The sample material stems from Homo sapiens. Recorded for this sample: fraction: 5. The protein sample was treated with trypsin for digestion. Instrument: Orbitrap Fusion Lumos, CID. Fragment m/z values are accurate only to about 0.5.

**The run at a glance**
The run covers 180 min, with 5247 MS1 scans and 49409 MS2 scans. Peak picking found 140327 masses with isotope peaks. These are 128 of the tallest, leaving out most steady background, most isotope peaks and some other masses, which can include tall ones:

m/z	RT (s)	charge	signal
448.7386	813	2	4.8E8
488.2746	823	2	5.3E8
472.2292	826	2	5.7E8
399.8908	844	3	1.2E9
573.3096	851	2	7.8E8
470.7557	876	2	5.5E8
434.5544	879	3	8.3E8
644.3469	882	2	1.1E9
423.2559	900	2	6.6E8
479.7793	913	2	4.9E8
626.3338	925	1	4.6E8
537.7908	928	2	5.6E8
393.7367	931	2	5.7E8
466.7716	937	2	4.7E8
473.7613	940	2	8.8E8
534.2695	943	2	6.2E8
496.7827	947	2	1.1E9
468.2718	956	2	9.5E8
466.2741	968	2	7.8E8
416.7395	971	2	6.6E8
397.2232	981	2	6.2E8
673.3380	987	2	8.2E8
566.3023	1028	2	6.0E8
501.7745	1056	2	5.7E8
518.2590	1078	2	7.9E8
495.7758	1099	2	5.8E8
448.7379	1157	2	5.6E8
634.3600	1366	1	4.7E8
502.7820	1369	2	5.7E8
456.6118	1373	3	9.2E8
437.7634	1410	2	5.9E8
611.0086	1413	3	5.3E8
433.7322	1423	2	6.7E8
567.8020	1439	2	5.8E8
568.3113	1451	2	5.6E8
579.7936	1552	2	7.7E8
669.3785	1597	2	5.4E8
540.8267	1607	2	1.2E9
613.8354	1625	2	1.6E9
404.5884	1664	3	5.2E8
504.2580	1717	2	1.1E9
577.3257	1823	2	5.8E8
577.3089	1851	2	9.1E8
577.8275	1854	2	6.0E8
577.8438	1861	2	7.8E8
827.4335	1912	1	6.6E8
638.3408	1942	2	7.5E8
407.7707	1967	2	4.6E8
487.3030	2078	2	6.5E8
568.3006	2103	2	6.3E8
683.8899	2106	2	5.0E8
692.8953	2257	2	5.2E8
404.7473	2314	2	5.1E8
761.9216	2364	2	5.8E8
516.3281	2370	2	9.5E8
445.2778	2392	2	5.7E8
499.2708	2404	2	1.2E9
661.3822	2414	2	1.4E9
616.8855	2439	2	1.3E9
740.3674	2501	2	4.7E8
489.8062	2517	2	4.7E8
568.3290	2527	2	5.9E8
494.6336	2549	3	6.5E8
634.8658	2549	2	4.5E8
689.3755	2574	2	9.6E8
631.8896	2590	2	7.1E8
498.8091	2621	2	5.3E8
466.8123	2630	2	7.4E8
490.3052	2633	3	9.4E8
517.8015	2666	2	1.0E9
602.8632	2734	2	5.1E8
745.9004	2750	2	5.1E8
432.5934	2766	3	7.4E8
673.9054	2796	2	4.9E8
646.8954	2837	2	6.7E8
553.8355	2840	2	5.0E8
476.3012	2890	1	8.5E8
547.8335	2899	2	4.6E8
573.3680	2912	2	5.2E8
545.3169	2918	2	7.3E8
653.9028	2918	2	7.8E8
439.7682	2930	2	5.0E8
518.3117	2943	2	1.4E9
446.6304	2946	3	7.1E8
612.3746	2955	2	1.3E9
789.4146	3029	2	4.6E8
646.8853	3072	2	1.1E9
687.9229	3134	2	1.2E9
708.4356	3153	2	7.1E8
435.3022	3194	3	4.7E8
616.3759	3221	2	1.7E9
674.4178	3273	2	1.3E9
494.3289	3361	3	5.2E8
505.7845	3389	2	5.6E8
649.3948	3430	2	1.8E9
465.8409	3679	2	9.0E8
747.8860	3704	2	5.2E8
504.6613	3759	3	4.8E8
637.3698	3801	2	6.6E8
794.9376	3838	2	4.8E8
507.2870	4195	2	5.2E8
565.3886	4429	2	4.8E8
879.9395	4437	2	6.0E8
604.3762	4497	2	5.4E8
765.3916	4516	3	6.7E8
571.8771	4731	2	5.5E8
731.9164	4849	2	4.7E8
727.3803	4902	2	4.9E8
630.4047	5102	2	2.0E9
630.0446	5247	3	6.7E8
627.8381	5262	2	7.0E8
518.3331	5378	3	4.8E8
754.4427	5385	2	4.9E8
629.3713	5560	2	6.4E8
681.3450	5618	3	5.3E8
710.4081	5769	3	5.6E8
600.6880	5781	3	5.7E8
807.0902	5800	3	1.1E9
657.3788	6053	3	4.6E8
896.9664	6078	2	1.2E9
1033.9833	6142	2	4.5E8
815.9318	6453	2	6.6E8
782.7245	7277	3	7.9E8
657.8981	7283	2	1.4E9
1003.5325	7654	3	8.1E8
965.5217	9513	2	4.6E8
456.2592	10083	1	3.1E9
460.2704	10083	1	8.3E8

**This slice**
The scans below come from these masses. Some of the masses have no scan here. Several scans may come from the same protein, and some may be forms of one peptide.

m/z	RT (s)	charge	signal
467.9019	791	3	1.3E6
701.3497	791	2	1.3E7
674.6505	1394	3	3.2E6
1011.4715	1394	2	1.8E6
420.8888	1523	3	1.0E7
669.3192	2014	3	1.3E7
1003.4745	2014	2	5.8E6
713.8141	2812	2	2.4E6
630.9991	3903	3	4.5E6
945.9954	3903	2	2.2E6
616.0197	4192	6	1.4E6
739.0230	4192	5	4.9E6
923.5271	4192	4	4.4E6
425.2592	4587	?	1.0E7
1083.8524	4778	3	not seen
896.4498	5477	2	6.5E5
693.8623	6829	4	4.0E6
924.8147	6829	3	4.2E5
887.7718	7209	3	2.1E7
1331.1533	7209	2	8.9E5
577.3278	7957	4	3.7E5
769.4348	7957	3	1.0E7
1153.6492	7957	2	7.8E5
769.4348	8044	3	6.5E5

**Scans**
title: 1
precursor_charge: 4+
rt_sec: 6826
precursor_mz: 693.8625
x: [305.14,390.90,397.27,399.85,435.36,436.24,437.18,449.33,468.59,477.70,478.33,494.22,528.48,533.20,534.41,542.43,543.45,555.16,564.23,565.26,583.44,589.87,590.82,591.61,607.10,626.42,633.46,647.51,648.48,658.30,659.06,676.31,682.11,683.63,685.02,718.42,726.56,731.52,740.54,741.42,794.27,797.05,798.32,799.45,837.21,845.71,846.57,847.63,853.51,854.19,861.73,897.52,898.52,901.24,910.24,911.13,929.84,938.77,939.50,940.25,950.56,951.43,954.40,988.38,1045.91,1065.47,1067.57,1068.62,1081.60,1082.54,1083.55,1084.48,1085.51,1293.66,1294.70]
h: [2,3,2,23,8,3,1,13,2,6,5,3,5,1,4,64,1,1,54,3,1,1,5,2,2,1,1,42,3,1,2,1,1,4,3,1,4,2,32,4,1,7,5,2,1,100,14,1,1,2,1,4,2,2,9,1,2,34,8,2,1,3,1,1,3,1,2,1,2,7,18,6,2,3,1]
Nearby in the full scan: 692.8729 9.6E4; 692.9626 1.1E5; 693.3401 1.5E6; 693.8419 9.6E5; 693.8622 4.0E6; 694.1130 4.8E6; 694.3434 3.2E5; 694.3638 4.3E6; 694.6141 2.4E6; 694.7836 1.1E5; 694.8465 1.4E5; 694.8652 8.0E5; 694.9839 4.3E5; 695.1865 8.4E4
Ion assignments: 399.85 -> b6++ | 435.36 -> y3+ | 436.24 -> y3+ M+1 | 449.33 -> b7++ | 477.70 -> b8++ | 534.41 -> y9++ | 542.43 -> b9++ | 564.23 -> y14+++ | 590.82 -> b10++ | 647.51 -> y11++ or b11++ | 740.54 -> b12++ or y12++ | 797.05 -> y13++ | 798.32 -> b6+ | 799.45 -> b6+ M+1 | 845.71 -> y14++ | 897.52 -> b7+ | 898.52 -> b7+ M+1 | 910.24 -> y15++ | 938.77 -> y16++ | 1083.55 -> b9+ | 1084.48 -> b9+ M+1
Shortlist:
* [TMT6plex]-HGGTTDVGEPLWPEPLGVEHFLR - firm

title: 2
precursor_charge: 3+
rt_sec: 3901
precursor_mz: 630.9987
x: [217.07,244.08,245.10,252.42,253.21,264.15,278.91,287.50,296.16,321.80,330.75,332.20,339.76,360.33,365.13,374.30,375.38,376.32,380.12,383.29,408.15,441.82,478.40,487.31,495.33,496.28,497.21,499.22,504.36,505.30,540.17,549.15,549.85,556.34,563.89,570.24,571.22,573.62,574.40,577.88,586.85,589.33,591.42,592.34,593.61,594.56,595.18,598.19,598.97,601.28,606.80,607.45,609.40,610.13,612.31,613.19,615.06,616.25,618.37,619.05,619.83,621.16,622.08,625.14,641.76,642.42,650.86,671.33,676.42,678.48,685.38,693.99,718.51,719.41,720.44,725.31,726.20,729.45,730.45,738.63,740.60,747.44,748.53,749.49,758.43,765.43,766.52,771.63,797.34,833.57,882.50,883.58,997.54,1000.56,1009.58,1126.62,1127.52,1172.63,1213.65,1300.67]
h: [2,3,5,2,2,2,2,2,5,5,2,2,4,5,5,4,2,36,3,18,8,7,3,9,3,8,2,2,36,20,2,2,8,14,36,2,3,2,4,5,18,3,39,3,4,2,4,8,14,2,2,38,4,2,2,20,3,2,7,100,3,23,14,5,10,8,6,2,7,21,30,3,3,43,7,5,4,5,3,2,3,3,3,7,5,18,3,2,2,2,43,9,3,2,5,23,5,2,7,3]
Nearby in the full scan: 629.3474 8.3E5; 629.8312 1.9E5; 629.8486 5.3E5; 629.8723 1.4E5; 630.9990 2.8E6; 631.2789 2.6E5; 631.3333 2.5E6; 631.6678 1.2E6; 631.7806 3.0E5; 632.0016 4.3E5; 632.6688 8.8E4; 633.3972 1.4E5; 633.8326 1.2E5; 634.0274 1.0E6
Ion assignments: 376.32 -> y1+ | 383.29 -> y5++ | 487.31 -> y2-NH3+ | 504.36 -> y2+ | 556.34 -> b3+ | 563.89 -> b7++ | 574.40 -> y3-NH3+ | 586.85 -> y8++ | 591.42 -> y3+ | 592.34 -> y3+ M+1 | 598.19 -> b8-H2O++ | 607.45 -> b8++ | 641.76 -> b9-H2O++ | 650.86 -> b9++ | 678.48 -> y4+ | 685.38 -> b10-H2O++ | 719.41 -> b4+ | 720.44 -> b4+ M+1 | 747.44 -> y5-H2O+ | 758.43 -> b11++ | 765.43 -> y5+ | 766.52 -> y5+ M+1 | 882.50 -> b5+ | 883.58 -> b5+ M+1 | 997.54 -> b6+ | 1009.58 -> y7+ | 1126.62 -> b7+ | 1127.52 -> b7+ M+1 | 1172.63 -> y8+ | 1213.65 -> b8+ | 1300.67 -> b9+
Shortlist:
* [TMT6plex]-INVYYN[Deamidated]ESSSQK[TMT6plex] - firm

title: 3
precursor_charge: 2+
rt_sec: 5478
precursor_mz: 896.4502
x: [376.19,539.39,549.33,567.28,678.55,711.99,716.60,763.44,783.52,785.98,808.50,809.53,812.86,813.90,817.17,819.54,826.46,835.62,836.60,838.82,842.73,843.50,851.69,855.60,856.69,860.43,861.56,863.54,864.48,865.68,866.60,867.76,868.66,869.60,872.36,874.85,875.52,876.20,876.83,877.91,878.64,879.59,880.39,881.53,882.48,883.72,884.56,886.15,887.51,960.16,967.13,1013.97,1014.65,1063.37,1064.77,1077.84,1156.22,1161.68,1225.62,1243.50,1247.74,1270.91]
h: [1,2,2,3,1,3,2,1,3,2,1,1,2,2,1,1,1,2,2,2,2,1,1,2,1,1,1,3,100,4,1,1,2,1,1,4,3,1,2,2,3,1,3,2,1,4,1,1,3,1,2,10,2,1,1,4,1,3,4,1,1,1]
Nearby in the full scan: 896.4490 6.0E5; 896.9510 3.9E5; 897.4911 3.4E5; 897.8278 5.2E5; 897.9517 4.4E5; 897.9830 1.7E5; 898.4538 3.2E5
Ion assignments: 567.28 -> b3+ | 864.48 -> y7-H2O+ | 865.68 -> y7-H2O+ M+1 | 887.51 -> precursor-H2O++
Shortlist:
* [TMT6plex]-SSYPVM[Oxidation]GFEFQVR - firm

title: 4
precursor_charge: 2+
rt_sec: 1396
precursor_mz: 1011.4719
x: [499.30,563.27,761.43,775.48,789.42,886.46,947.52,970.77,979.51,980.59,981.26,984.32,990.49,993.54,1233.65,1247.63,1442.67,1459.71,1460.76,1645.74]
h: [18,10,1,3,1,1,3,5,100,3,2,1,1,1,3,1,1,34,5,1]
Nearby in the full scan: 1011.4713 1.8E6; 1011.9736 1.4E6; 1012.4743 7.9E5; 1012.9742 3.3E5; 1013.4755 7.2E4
Ion assignments: 563.27 -> b3+ | 761.43 -> a5+ | 775.48 -> y8+ | 789.42 -> b5+ | 886.46 -> y9-H2O+ | 990.49 -> b7+ | 1233.65 -> y12+ | 1247.63 -> b9+ | 1442.67 -> y14-NH3+ | 1459.71 -> y14+ | 1460.76 -> y14+ M+1 | 1645.74 -> y16+
Shortlist:
* [TMT6plex]-M[Oxidation]ADPESNQEAVNSSAAR - good

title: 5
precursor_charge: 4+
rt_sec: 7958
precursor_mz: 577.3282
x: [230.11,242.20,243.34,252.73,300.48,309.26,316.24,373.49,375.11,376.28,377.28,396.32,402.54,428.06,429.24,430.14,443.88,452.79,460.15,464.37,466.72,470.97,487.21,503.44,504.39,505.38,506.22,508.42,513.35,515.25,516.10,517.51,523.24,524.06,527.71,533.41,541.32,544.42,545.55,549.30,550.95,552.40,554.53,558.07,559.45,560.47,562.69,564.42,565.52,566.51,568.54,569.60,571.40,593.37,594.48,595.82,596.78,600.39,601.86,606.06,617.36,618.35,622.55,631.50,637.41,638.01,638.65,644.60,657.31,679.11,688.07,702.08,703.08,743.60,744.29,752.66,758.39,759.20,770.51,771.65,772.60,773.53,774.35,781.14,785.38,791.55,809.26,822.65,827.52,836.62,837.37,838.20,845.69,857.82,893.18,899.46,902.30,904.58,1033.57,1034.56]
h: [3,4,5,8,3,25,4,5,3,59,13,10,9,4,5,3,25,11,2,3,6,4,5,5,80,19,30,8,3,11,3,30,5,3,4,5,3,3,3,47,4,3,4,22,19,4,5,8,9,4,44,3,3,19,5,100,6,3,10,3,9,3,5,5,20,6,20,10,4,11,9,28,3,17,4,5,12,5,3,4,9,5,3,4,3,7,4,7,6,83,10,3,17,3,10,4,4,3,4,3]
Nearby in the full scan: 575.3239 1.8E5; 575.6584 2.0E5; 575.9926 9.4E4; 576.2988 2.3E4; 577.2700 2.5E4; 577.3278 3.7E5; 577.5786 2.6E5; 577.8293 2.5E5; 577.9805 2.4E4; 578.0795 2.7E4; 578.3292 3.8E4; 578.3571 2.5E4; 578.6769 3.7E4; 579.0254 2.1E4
Ion assignments: 309.26 -> y3++ | 376.28 -> y1+ | 377.28 -> y1+ M+1 | 504.39 -> y2+ | 505.38 -> y2+ M+1 | 517.51 -> b7++ | 593.37 -> b3+ | 594.48 -> b3+ M+1 | 617.36 -> y3+ | 618.35 -> y3+ M+1 | 637.41 -> y9++ | 679.11 -> b10-H2O++ | 688.07 -> b10++ | 702.08 -> y10++ | 743.60 -> b11-H2O++ | 758.39 -> y11++ | 791.55 -> b5+ | 836.62 -> b13-H2O++ | 845.69 -> b13++ | 893.18 -> b14-H2O++ | 904.58 -> b6+ | 1033.57 -> b7+
Shortlist:
* [TMT6plex]-SIYPTLEIDIEGELQK[TMT6plex] - firm

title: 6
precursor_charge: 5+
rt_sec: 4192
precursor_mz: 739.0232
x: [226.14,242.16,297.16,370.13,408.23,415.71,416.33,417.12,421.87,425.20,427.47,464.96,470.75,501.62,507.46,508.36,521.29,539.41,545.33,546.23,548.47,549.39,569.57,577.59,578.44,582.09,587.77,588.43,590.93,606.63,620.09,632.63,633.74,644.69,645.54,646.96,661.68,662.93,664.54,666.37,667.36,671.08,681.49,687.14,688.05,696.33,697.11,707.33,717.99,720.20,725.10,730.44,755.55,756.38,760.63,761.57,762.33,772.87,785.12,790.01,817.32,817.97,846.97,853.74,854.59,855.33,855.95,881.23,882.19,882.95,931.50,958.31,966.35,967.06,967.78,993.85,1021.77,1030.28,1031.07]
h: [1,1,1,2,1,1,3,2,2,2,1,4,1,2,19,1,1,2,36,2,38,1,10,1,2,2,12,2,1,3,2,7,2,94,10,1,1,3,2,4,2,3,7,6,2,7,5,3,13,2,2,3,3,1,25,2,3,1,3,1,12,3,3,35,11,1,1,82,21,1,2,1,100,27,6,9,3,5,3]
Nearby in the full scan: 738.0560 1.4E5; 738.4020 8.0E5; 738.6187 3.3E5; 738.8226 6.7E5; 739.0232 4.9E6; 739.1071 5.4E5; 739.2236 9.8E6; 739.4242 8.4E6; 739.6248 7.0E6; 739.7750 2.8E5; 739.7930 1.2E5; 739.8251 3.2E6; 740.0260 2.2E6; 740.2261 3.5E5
Ion assignments: 548.47 -> b6++ | 569.57 -> y14+++ | 644.69 -> y16+++ | 755.55 -> y12++ | 760.63 -> y4+ or b10++ | 817.32 -> b11++ | 853.74 -> y14++ | 881.23 -> b12++ | 966.35 -> y16++ | 993.85 -> b14++
Shortlist:
* [TMT6plex]-NK[TMT6plex]EPPAPAQQLQPQPVAVQGPEPARVEK[TMT6plex] - firm

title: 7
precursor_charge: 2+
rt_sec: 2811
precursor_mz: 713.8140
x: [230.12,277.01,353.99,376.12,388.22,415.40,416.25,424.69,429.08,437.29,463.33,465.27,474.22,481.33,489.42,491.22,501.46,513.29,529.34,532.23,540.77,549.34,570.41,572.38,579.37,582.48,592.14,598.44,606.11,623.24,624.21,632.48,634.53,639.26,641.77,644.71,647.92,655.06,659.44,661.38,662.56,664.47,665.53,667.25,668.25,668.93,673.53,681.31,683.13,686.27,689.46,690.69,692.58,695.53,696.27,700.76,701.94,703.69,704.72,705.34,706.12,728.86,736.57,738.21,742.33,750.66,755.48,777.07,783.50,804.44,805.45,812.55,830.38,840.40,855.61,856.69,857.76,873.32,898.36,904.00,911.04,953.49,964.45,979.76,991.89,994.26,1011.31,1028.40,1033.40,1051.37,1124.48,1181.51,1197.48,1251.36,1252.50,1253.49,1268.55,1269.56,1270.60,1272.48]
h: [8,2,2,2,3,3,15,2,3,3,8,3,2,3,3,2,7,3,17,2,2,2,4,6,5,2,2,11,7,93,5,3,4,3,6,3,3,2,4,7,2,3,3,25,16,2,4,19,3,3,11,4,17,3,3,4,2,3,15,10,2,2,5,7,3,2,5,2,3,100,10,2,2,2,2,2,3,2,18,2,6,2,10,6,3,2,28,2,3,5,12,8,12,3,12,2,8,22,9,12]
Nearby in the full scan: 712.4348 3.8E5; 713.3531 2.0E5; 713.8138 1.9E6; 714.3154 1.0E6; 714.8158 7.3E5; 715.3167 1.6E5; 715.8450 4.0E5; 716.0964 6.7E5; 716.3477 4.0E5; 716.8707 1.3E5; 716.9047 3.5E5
Ion assignments: 388.22 -> a1+ | 416.25 -> b1+ | 463.33 -> y3+ | 501.46 -> a2+ | 529.34 -> b2+ | 623.24 -> y4+ | 624.21 -> y4+ M+1 | 661.38 -> a3+ | 689.46 -> b3+ | 704.72 -> precursor-H2O++ | 738.21 -> y5+ | 804.44 -> b4+ | 805.45 -> b4+ M+1 | 898.36 -> y6+ | 964.45 -> b5+ | 1011.31 -> y7+ | 1124.48 -> b6+ | 1252.50 -> b7+ | 1253.49 -> b7+ M+1
Shortlist:
* [TMT6plex]-WIC[Carbamidomethyl]DC[Carbamidomethyl]C[Carbamidomethyl]QR - firm

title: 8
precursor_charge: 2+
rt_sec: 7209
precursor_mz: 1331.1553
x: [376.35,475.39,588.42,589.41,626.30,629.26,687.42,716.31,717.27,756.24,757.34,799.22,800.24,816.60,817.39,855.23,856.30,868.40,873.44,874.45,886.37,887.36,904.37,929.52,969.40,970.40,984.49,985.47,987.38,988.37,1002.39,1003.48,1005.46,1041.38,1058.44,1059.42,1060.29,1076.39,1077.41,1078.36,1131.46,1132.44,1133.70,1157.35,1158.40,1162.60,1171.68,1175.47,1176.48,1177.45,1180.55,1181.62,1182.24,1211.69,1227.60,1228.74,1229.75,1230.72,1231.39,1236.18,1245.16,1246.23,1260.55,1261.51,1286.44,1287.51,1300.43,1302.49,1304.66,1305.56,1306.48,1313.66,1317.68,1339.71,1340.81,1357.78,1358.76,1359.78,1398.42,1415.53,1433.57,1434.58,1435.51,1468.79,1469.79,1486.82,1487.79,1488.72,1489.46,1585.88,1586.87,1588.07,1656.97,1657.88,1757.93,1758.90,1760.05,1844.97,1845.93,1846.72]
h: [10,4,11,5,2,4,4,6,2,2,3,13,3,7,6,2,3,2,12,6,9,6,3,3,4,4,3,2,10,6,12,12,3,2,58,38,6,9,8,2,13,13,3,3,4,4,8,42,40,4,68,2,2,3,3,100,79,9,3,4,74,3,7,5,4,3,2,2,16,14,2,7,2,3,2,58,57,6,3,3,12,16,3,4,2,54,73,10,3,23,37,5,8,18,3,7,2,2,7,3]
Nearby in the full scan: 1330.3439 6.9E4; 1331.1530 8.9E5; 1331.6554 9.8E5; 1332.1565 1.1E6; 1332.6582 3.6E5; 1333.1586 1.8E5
Ion assignments: 376.35 -> y1+ | 475.39 -> y2+ | 588.42 -> y3+ | 589.41 -> y3+ M+1 | 629.26 -> b5+ | 687.42 -> y4+ | 716.31 -> b6+ | 717.27 -> b6+ M+1 | 799.22 -> b7-H2O+ | 816.60 -> y5+ | 886.37 -> b8-H2O+ | 904.37 -> b8+ | 929.52 -> y6+ | 987.38 -> b9-H2O+ | 1005.46 -> b9+ | 1058.44 -> b10-H2O+ | 1059.42 -> b10-H2O+ M+1 | 1076.39 -> b10+ | 1158.40 -> b11-NH3+ | 1175.47 -> b11+ | 1176.48 -> b11+ M+1 | 1180.55 -> y20++ | 1211.69 -> y9-NH3+ | 1228.74 -> y9+ | 1229.75 -> y9+ M+1 | 1286.44 -> b12-H2O+ | 1304.66 -> b12+ | 1305.56 -> b12+ M+1 | 1339.71 -> y10-H2O+ | 1357.78 -> y10+ | 1358.76 -> y10+ M+1 | 1415.53 -> b13-H2O+ | 1433.57 -> b13+ | 1468.79 -> y11-H2O+ | 1486.82 -> y11+ | 1585.88 -> y12+ | 1656.97 -> y13+ | 1757.93 -> y14+ | 1844.97 -> y15+
Shortlist:
* [Acetyl]-MEPNDSTSTAVEEPDSLEVLVK[TMT6plex] - firm

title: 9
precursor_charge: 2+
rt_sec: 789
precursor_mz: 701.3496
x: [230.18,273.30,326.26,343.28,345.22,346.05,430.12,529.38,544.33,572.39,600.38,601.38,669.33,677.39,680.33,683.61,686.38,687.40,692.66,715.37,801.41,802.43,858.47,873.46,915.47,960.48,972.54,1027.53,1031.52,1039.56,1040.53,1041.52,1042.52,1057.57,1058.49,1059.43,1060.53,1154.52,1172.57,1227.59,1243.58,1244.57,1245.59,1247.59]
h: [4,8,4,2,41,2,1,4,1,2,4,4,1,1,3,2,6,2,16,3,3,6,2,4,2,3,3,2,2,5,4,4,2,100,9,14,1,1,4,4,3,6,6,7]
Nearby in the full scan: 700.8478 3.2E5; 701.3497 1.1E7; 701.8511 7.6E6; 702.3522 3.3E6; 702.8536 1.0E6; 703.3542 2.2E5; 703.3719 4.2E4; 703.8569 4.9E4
Ion assignments: 326.26 -> y3-NH3+ | 343.28 -> y3+ | 345.22 -> b1+ | 600.38 -> b4+ | 687.40 -> b5+ | 692.66 -> precursor-H2O++ | 715.37 -> y8+ | 801.41 -> b6+ | 802.43 -> y9+ | 858.47 -> b7+ | 873.46 -> y10+ | 915.47 -> b8+ | 960.48 -> y11+ | 972.54 -> b9+ | 1031.52 -> a10+ | 1039.56 -> y12-H2O+ | 1041.52 -> b10-H2O+ | 1057.57 -> y12+ | 1058.49 -> y12+ M+1 | 1059.43 -> b10+ | 1060.53 -> b10+ M+1 | 1227.59 -> b12+
Shortlist:
* [TMT6plex]-DPSASNGGGSPAR - firm

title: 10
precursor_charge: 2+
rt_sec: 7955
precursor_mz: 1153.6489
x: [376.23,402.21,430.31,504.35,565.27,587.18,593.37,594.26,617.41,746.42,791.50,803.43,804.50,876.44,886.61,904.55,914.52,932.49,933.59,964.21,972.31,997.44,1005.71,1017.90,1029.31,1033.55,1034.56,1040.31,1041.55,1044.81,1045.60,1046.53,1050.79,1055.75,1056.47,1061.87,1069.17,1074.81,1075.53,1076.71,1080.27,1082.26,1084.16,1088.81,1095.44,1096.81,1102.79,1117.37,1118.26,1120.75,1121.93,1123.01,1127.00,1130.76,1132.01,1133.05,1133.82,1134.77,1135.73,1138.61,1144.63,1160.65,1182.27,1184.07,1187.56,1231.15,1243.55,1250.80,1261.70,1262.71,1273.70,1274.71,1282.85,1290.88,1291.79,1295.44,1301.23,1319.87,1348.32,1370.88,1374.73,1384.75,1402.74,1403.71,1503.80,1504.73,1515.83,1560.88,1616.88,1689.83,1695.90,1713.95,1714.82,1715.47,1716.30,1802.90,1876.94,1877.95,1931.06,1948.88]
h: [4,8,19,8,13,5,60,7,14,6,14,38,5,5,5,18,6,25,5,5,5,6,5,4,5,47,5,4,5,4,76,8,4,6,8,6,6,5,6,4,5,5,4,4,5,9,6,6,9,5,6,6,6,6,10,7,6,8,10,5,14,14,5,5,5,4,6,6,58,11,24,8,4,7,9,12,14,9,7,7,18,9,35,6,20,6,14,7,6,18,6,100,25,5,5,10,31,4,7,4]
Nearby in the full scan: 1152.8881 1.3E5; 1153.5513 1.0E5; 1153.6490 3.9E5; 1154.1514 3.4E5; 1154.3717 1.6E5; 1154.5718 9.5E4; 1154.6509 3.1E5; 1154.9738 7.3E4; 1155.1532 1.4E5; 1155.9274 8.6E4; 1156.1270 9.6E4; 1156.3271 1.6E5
Same neutral mass as scan 5, at another charge and at about the same time. Recurring here: scan 5's b3+, b5+, b6+, b7+, y1+, y2+ and y3+.
Ion assignments: 376.23 -> y1+ | 402.21 -> a2+ | 430.31 -> b2+ | 504.35 -> y2+ | 565.27 -> a3+ | 593.37 -> b3+ | 594.26 -> b3+ M+1 | 617.41 -> y3+ | 746.42 -> y4+ | 791.50 -> b5+ | 803.43 -> y5+ | 804.50 -> y5+ M+1 | 876.44 -> a6+ | 886.61 -> b6-H2O+ | 904.55 -> b6+ | 914.52 -> y6-H2O+ | 932.49 -> y6+ | 933.59 -> y6+ M+1 | 1005.71 -> a7+ | 1033.55 -> b7+ | 1034.56 -> b7+ M+1 | 1045.60 -> y7+ | 1046.53 -> y7+ M+1 | 1144.63 -> precursor-H2O++ | 1160.65 -> y8+ | 1261.70 -> b9+ | 1262.71 -> b9+ M+1 | 1273.70 -> y9+ | 1274.71 -> y9+ M+1 | 1374.73 -> b10+ | 1384.75 -> y10-H2O+ | 1402.74 -> y10+ | 1403.71 -> y10+ M+1 | 1503.80 -> b11+ | 1504.73 -> b11+ M+1 | 1515.83 -> y11+ | 1560.88 -> b12+ | 1616.88 -> y12+ | 1689.83 -> b13+ | 1695.90 -> y13-H2O+ | 1713.95 -> y13+ | 1714.82 -> y13+ M+1 | 1802.90 -> b14+ | 1876.94 -> y14+ | 1877.95 -> y14+ M+1 | 1931.06 -> b15+
Shortlist:
* [TMT6plex]-SIYPTLEIDIEGELQK[TMT6plex] - firm

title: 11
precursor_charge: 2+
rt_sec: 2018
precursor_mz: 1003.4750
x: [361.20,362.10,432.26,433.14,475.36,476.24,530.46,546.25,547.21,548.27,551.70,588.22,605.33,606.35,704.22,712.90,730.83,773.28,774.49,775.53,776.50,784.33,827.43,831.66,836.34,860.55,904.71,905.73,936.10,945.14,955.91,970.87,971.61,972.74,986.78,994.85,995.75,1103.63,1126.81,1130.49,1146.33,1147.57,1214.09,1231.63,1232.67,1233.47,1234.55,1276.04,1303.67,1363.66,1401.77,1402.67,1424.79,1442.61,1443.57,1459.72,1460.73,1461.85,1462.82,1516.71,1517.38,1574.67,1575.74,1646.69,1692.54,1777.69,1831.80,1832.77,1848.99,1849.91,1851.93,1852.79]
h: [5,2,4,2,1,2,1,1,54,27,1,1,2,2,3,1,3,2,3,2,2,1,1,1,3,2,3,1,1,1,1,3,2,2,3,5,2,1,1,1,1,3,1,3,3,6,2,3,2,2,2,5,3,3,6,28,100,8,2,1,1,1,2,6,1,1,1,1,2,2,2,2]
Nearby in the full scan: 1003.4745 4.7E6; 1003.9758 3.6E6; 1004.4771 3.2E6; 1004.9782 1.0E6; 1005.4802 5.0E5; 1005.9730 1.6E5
Against scan 4, this peptide measures about 15.99 Da lighter. Recurring here: scan 4's y12+ and y14+. Shifted by that mass: scan 4's b3+ to 547.21, b9+ to 1231.63.
Ion assignments: 361.20 -> b1+ | 362.10 -> b1+ M+1 | 432.26 -> b2+ | 433.14 -> b2+ M+1 | 547.21 -> b3+ | 605.33 -> y6+ | 704.22 -> y7+ | 1231.63 -> b9+ | 1232.67 -> b9+ M+1 | 1233.47 -> y12+ | 1234.55 -> y12+ M+1 | 1442.61 -> y14-NH3+ | 1459.72 -> y14+
Shortlist:
* [TMT6plex]-MADPESNQEAVNSSAAR - firm

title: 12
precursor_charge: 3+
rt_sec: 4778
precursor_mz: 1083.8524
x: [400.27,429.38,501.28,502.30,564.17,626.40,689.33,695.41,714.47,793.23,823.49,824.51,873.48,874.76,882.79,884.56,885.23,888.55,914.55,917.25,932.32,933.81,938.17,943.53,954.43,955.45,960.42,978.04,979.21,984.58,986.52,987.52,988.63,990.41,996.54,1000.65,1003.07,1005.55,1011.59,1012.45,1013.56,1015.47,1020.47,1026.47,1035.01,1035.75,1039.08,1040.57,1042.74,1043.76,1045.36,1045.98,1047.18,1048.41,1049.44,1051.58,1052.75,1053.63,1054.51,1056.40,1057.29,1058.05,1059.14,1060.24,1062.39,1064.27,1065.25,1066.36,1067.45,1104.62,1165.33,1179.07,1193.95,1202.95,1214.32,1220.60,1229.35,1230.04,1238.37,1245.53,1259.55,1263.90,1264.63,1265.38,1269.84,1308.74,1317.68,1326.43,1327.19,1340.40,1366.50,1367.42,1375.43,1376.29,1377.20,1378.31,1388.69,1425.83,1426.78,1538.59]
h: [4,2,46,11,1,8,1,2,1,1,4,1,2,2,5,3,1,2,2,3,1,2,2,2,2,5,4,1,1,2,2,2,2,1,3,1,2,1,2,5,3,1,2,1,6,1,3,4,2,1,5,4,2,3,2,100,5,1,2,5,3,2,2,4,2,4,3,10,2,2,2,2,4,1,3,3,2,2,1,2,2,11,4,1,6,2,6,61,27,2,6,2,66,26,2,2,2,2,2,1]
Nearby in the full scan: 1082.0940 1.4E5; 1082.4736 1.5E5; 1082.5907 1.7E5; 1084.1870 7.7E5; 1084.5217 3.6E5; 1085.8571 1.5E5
Ion assignments: 400.27 -> y3+ | 501.28 -> b3+ | 502.30 -> b3+ M+1 | 626.40 -> y5+ | 823.49 -> b6+ | 824.51 -> b6+ M+1 | 873.48 -> b14++ | 1020.47 -> y8+ | 1214.32 -> y21++ | 1220.60 -> y10+ | 1263.90 -> b22-H3PO4++ | 1326.43 -> y23++ or y24-H3PO4++ | 1375.43 -> y24++
Shortlist:
* [TMT6plex]-VGDPPQPLPEEPMEVQGAERAS[Phospho]PEPQR - firm

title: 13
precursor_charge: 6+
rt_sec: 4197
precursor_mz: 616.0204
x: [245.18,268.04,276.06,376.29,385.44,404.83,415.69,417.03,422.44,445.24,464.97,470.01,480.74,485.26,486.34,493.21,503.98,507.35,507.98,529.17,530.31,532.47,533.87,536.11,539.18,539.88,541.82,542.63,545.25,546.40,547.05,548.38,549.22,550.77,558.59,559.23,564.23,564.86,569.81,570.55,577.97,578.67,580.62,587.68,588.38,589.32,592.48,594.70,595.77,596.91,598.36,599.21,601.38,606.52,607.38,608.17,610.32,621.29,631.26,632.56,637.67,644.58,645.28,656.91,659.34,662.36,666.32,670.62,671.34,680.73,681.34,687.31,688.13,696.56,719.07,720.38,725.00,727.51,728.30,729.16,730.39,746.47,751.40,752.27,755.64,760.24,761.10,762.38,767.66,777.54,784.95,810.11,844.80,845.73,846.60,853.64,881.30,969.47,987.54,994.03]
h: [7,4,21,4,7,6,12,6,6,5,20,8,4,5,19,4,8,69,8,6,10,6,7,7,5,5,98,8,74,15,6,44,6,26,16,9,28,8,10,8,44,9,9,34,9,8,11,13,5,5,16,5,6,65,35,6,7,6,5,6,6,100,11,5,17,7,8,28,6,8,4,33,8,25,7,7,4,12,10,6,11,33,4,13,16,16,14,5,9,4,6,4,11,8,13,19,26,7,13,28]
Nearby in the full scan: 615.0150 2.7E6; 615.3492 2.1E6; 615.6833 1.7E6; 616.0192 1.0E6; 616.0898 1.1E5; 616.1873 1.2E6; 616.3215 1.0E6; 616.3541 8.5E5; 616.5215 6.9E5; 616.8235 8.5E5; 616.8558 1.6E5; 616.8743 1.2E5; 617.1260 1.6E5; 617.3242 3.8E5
Same neutral mass as scan 6, in a different charge state and at about the same time. Shared peaks include scan 6's b6++, b12++, b14++, y12++, y14++ and y16+++.
Ion assignments: 376.29 -> y1+ | 548.38 -> b6++ | 577.97 -> y8++ | 606.52 -> y9++ | 644.58 -> y16+++ | 670.62 -> y10++ | 687.31 -> y17+++ | 696.56 -> b9++ | 755.64 -> y12++ | 767.66 -> y19+++ | 853.64 -> y14++ | 881.30 -> b12++ | 994.03 -> b14++
Shortlist:
* [TMT6plex]-NK[TMT6plex]EPPAPAQQLQPQPVAVQGPEPARVEK[TMT6plex] - firm

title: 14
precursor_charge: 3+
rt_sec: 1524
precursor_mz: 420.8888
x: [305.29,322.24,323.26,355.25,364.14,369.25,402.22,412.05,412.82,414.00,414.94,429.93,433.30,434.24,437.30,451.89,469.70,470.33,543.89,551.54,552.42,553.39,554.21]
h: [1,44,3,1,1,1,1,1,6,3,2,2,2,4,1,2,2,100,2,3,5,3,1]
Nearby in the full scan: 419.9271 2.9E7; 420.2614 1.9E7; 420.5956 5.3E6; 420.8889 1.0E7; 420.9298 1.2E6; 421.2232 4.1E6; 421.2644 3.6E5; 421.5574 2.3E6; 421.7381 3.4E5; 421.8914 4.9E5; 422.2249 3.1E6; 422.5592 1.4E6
Ion assignments: 322.24 -> y2+ | 412.82 -> b5++ | 470.33 -> b6++ | 543.89 -> b7++
Shortlist:
* [TMT6plex]-RPPEDDFR - fair

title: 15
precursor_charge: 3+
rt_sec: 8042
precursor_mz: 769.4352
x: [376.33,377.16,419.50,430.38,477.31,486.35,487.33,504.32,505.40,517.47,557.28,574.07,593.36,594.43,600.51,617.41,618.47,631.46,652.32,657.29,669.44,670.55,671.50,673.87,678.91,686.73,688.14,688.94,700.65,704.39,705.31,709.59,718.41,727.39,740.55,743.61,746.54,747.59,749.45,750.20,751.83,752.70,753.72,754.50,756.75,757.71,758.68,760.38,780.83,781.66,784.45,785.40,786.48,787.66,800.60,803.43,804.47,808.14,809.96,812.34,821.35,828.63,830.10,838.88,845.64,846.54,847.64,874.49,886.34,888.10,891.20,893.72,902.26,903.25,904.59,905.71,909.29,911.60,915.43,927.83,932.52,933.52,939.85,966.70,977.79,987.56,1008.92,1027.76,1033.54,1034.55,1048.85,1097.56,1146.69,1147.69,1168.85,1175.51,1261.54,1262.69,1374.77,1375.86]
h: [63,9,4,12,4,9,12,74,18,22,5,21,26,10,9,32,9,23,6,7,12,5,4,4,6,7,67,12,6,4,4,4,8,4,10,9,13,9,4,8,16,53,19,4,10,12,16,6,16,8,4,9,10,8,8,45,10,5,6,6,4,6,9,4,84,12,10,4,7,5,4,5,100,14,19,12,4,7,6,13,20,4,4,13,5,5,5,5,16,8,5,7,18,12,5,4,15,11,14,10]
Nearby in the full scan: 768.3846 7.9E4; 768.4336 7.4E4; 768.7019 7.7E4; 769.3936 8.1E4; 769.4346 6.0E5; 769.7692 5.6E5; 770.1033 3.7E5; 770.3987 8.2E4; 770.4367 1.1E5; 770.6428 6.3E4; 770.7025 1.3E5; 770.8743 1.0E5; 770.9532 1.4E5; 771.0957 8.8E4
Same neutral mass as scan 5, in a different charge state. Recurring here: scan 5's b6+, b7+, b10++, b13++, y1+, y2+, y3+ and y11++.
Ion assignments: 376.33 -> y1+ | 377.16 -> y1+ M+1 | 430.38 -> b2+ | 486.35 -> y2-H2O+ | 487.33 -> y2-NH3+ | 504.32 -> y2+ | 505.40 -> y2+ M+1 | 574.07 -> b8++ | 593.36 -> b3+ | 594.43 -> b3+ M+1 | 617.41 -> y3+ | 618.47 -> y3+ M+1 | 631.46 -> b9++ | 678.91 -> b10-H2O++ | 688.14 -> b10++ | 743.61 -> b11-H2O++ | 746.54 -> y4+ | 752.70 -> b11++ | 758.68 -> y11++ | 780.83 -> b12++ | 786.48 -> y5-NH3+ | 803.43 -> y5+ | 804.47 -> y5+ M+1 | 845.64 -> b13++ | 902.26 -> b14++ | 904.59 -> b6+ | 905.71 -> b6+ M+1 | 932.52 -> y6+ | 933.52 -> y6+ M+1 | 1033.54 -> b7+ | 1034.55 -> b7+ M+1 | 1146.69 -> b8+ | 1147.69 -> b8+ M+1 | 1261.54 -> b9+ | 1262.69 -> b9+ M+1 | 1374.77 -> b10+ | 1375.86 -> b10+ M+1
Shortlist:
* [TMT6plex]-SIYPTLEIDIEGELQK[TMT6plex] - firm

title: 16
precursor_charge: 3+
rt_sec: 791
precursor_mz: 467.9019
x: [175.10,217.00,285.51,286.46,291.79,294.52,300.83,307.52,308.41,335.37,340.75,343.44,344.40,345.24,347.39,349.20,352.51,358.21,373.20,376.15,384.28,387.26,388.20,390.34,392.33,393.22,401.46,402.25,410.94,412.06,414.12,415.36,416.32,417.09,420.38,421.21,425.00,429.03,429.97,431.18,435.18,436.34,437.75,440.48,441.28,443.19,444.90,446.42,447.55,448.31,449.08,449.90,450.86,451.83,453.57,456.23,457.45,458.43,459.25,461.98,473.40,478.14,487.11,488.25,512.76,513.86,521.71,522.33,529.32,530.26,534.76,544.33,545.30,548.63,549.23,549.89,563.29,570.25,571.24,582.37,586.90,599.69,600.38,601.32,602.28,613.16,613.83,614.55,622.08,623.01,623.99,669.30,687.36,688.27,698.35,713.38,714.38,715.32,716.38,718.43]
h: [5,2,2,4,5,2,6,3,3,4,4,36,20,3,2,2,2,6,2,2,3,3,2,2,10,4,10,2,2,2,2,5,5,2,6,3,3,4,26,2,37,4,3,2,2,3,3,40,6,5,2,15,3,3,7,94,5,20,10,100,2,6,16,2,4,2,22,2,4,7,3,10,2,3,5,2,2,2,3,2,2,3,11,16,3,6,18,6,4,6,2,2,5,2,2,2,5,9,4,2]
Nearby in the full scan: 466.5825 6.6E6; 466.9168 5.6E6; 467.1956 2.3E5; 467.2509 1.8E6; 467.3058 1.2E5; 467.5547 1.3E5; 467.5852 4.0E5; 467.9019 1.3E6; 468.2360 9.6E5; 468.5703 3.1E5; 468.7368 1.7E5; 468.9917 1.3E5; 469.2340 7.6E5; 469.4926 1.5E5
The same neutral mass as scan 9, at another charge and at about the same time. Recurring here: scan 9's b4+, b5+, y3+ and y8+.
Ion assignments: 175.10 -> y1+ | 343.44 -> y3+ | 392.33 -> b6-H2O++ | 401.46 -> b6++ | 429.97 -> b7++ | 458.43 -> b8++ | 461.98 -> precursor-H2O+++ | 487.11 -> y5+ or b9++ | 544.33 -> y6+ | 545.30 -> y6+ M+1 | 600.38 -> b4+ | 601.32 -> y7+ | 602.28 -> y7+ M+1 | 687.36 -> b5+ | 688.27 -> b5+ M+1 | 715.32 -> y8+ | 716.38 -> y8+ M+1
Shortlist:
* [TMT6plex]-DPSASNGGGSPAR - firm

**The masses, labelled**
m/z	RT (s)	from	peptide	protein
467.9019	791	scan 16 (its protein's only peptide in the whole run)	[TMT6plex]-DPSASNGGGSPAR	SORBS3 (rests on one peptide)
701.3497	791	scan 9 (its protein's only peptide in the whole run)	[TMT6plex]-DPSASNGGGSPAR	SORBS3 (rests on one peptide)
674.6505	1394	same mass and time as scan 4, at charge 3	[TMT6plex]-M[Oxidation]ADPESNQEAVNSSAAR	TRIP12
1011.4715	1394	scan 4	[TMT6plex]-M[Oxidation]ADPESNQEAVNSSAAR	TRIP12
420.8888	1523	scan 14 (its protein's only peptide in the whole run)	[TMT6plex]-RPPEDDFR (uncertain)	RBM12B, if the peptide is right (rests on one peptide)
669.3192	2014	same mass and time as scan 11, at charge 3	[TMT6plex]-MADPESNQEAVNSSAAR	TRIP12
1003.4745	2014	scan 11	[TMT6plex]-MADPESNQEAVNSSAAR	TRIP12
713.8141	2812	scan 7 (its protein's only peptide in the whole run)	[TMT6plex]-WIC[Carbamidomethyl]DC[Carbamidomethyl]C[Carbamidomethyl]QR	PHF10 (rests on one peptide)
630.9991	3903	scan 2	[TMT6plex]-INVYYN[Deamidated]ESSSQK[TMT6plex]	TUBB6
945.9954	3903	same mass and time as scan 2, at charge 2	[TMT6plex]-INVYYN[Deamidated]ESSSQK[TMT6plex]	TUBB6
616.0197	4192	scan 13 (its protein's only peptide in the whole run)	[TMT6plex]-NK[TMT6plex]EPPAPAQQLQPQPVAVQGPEPARVEK[TMT6plex]	TMEM165 (rests on one peptide)
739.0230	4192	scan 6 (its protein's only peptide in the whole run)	[TMT6plex]-NK[TMT6plex]EPPAPAQQLQPQPVAVQGPEPARVEK[TMT6plex]	TMEM165 (rests on one peptide)
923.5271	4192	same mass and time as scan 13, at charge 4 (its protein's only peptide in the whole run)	[TMT6plex]-NK[TMT6plex]EPPAPAQQLQPQPVAVQGPEPARVEK[TMT6plex]	TMEM165 (rests on one peptide)
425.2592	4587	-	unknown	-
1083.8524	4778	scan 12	[TMT6plex]-VGDPPQPLPEEPMEVQGAERAS[Phospho]PEPQR	BAG6
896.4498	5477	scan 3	[TMT6plex]-SSYPVM[Oxidation]GFEFQVR	WDFY1
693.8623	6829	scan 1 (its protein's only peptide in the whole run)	[TMT6plex]-HGGTTDVGEPLWPEPLGVEHFLR	URGCP (rests on one peptide)
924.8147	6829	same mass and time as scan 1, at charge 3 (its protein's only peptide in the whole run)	[TMT6plex]-HGGTTDVGEPLWPEPLGVEHFLR	URGCP (rests on one peptide)
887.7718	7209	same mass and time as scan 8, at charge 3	[Acetyl]-MEPNDSTSTAVEEPDSLEVLVK[TMT6plex]	BAG6
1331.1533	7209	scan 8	[Acetyl]-MEPNDSTSTAVEEPDSLEVLVK[TMT6plex]	BAG6
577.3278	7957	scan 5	[TMT6plex]-SIYPTLEIDIEGELQK[TMT6plex]	ADSS2
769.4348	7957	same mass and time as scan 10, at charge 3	[TMT6plex]-SIYPTLEIDIEGELQK[TMT6plex]	ADSS2
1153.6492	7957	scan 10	[TMT6plex]-SIYPTLEIDIEGELQK[TMT6plex]	ADSS2
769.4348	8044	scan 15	[TMT6plex]-SIYPTLEIDIEGELQK[TMT6plex]	ADSS2

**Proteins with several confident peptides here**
- Scans 8 and 12: 2 peptides of Large proline-rich protein BAG6 (BAG6, P46379). These scans cover residues 1-22 and 943-969 of its 1132 residues.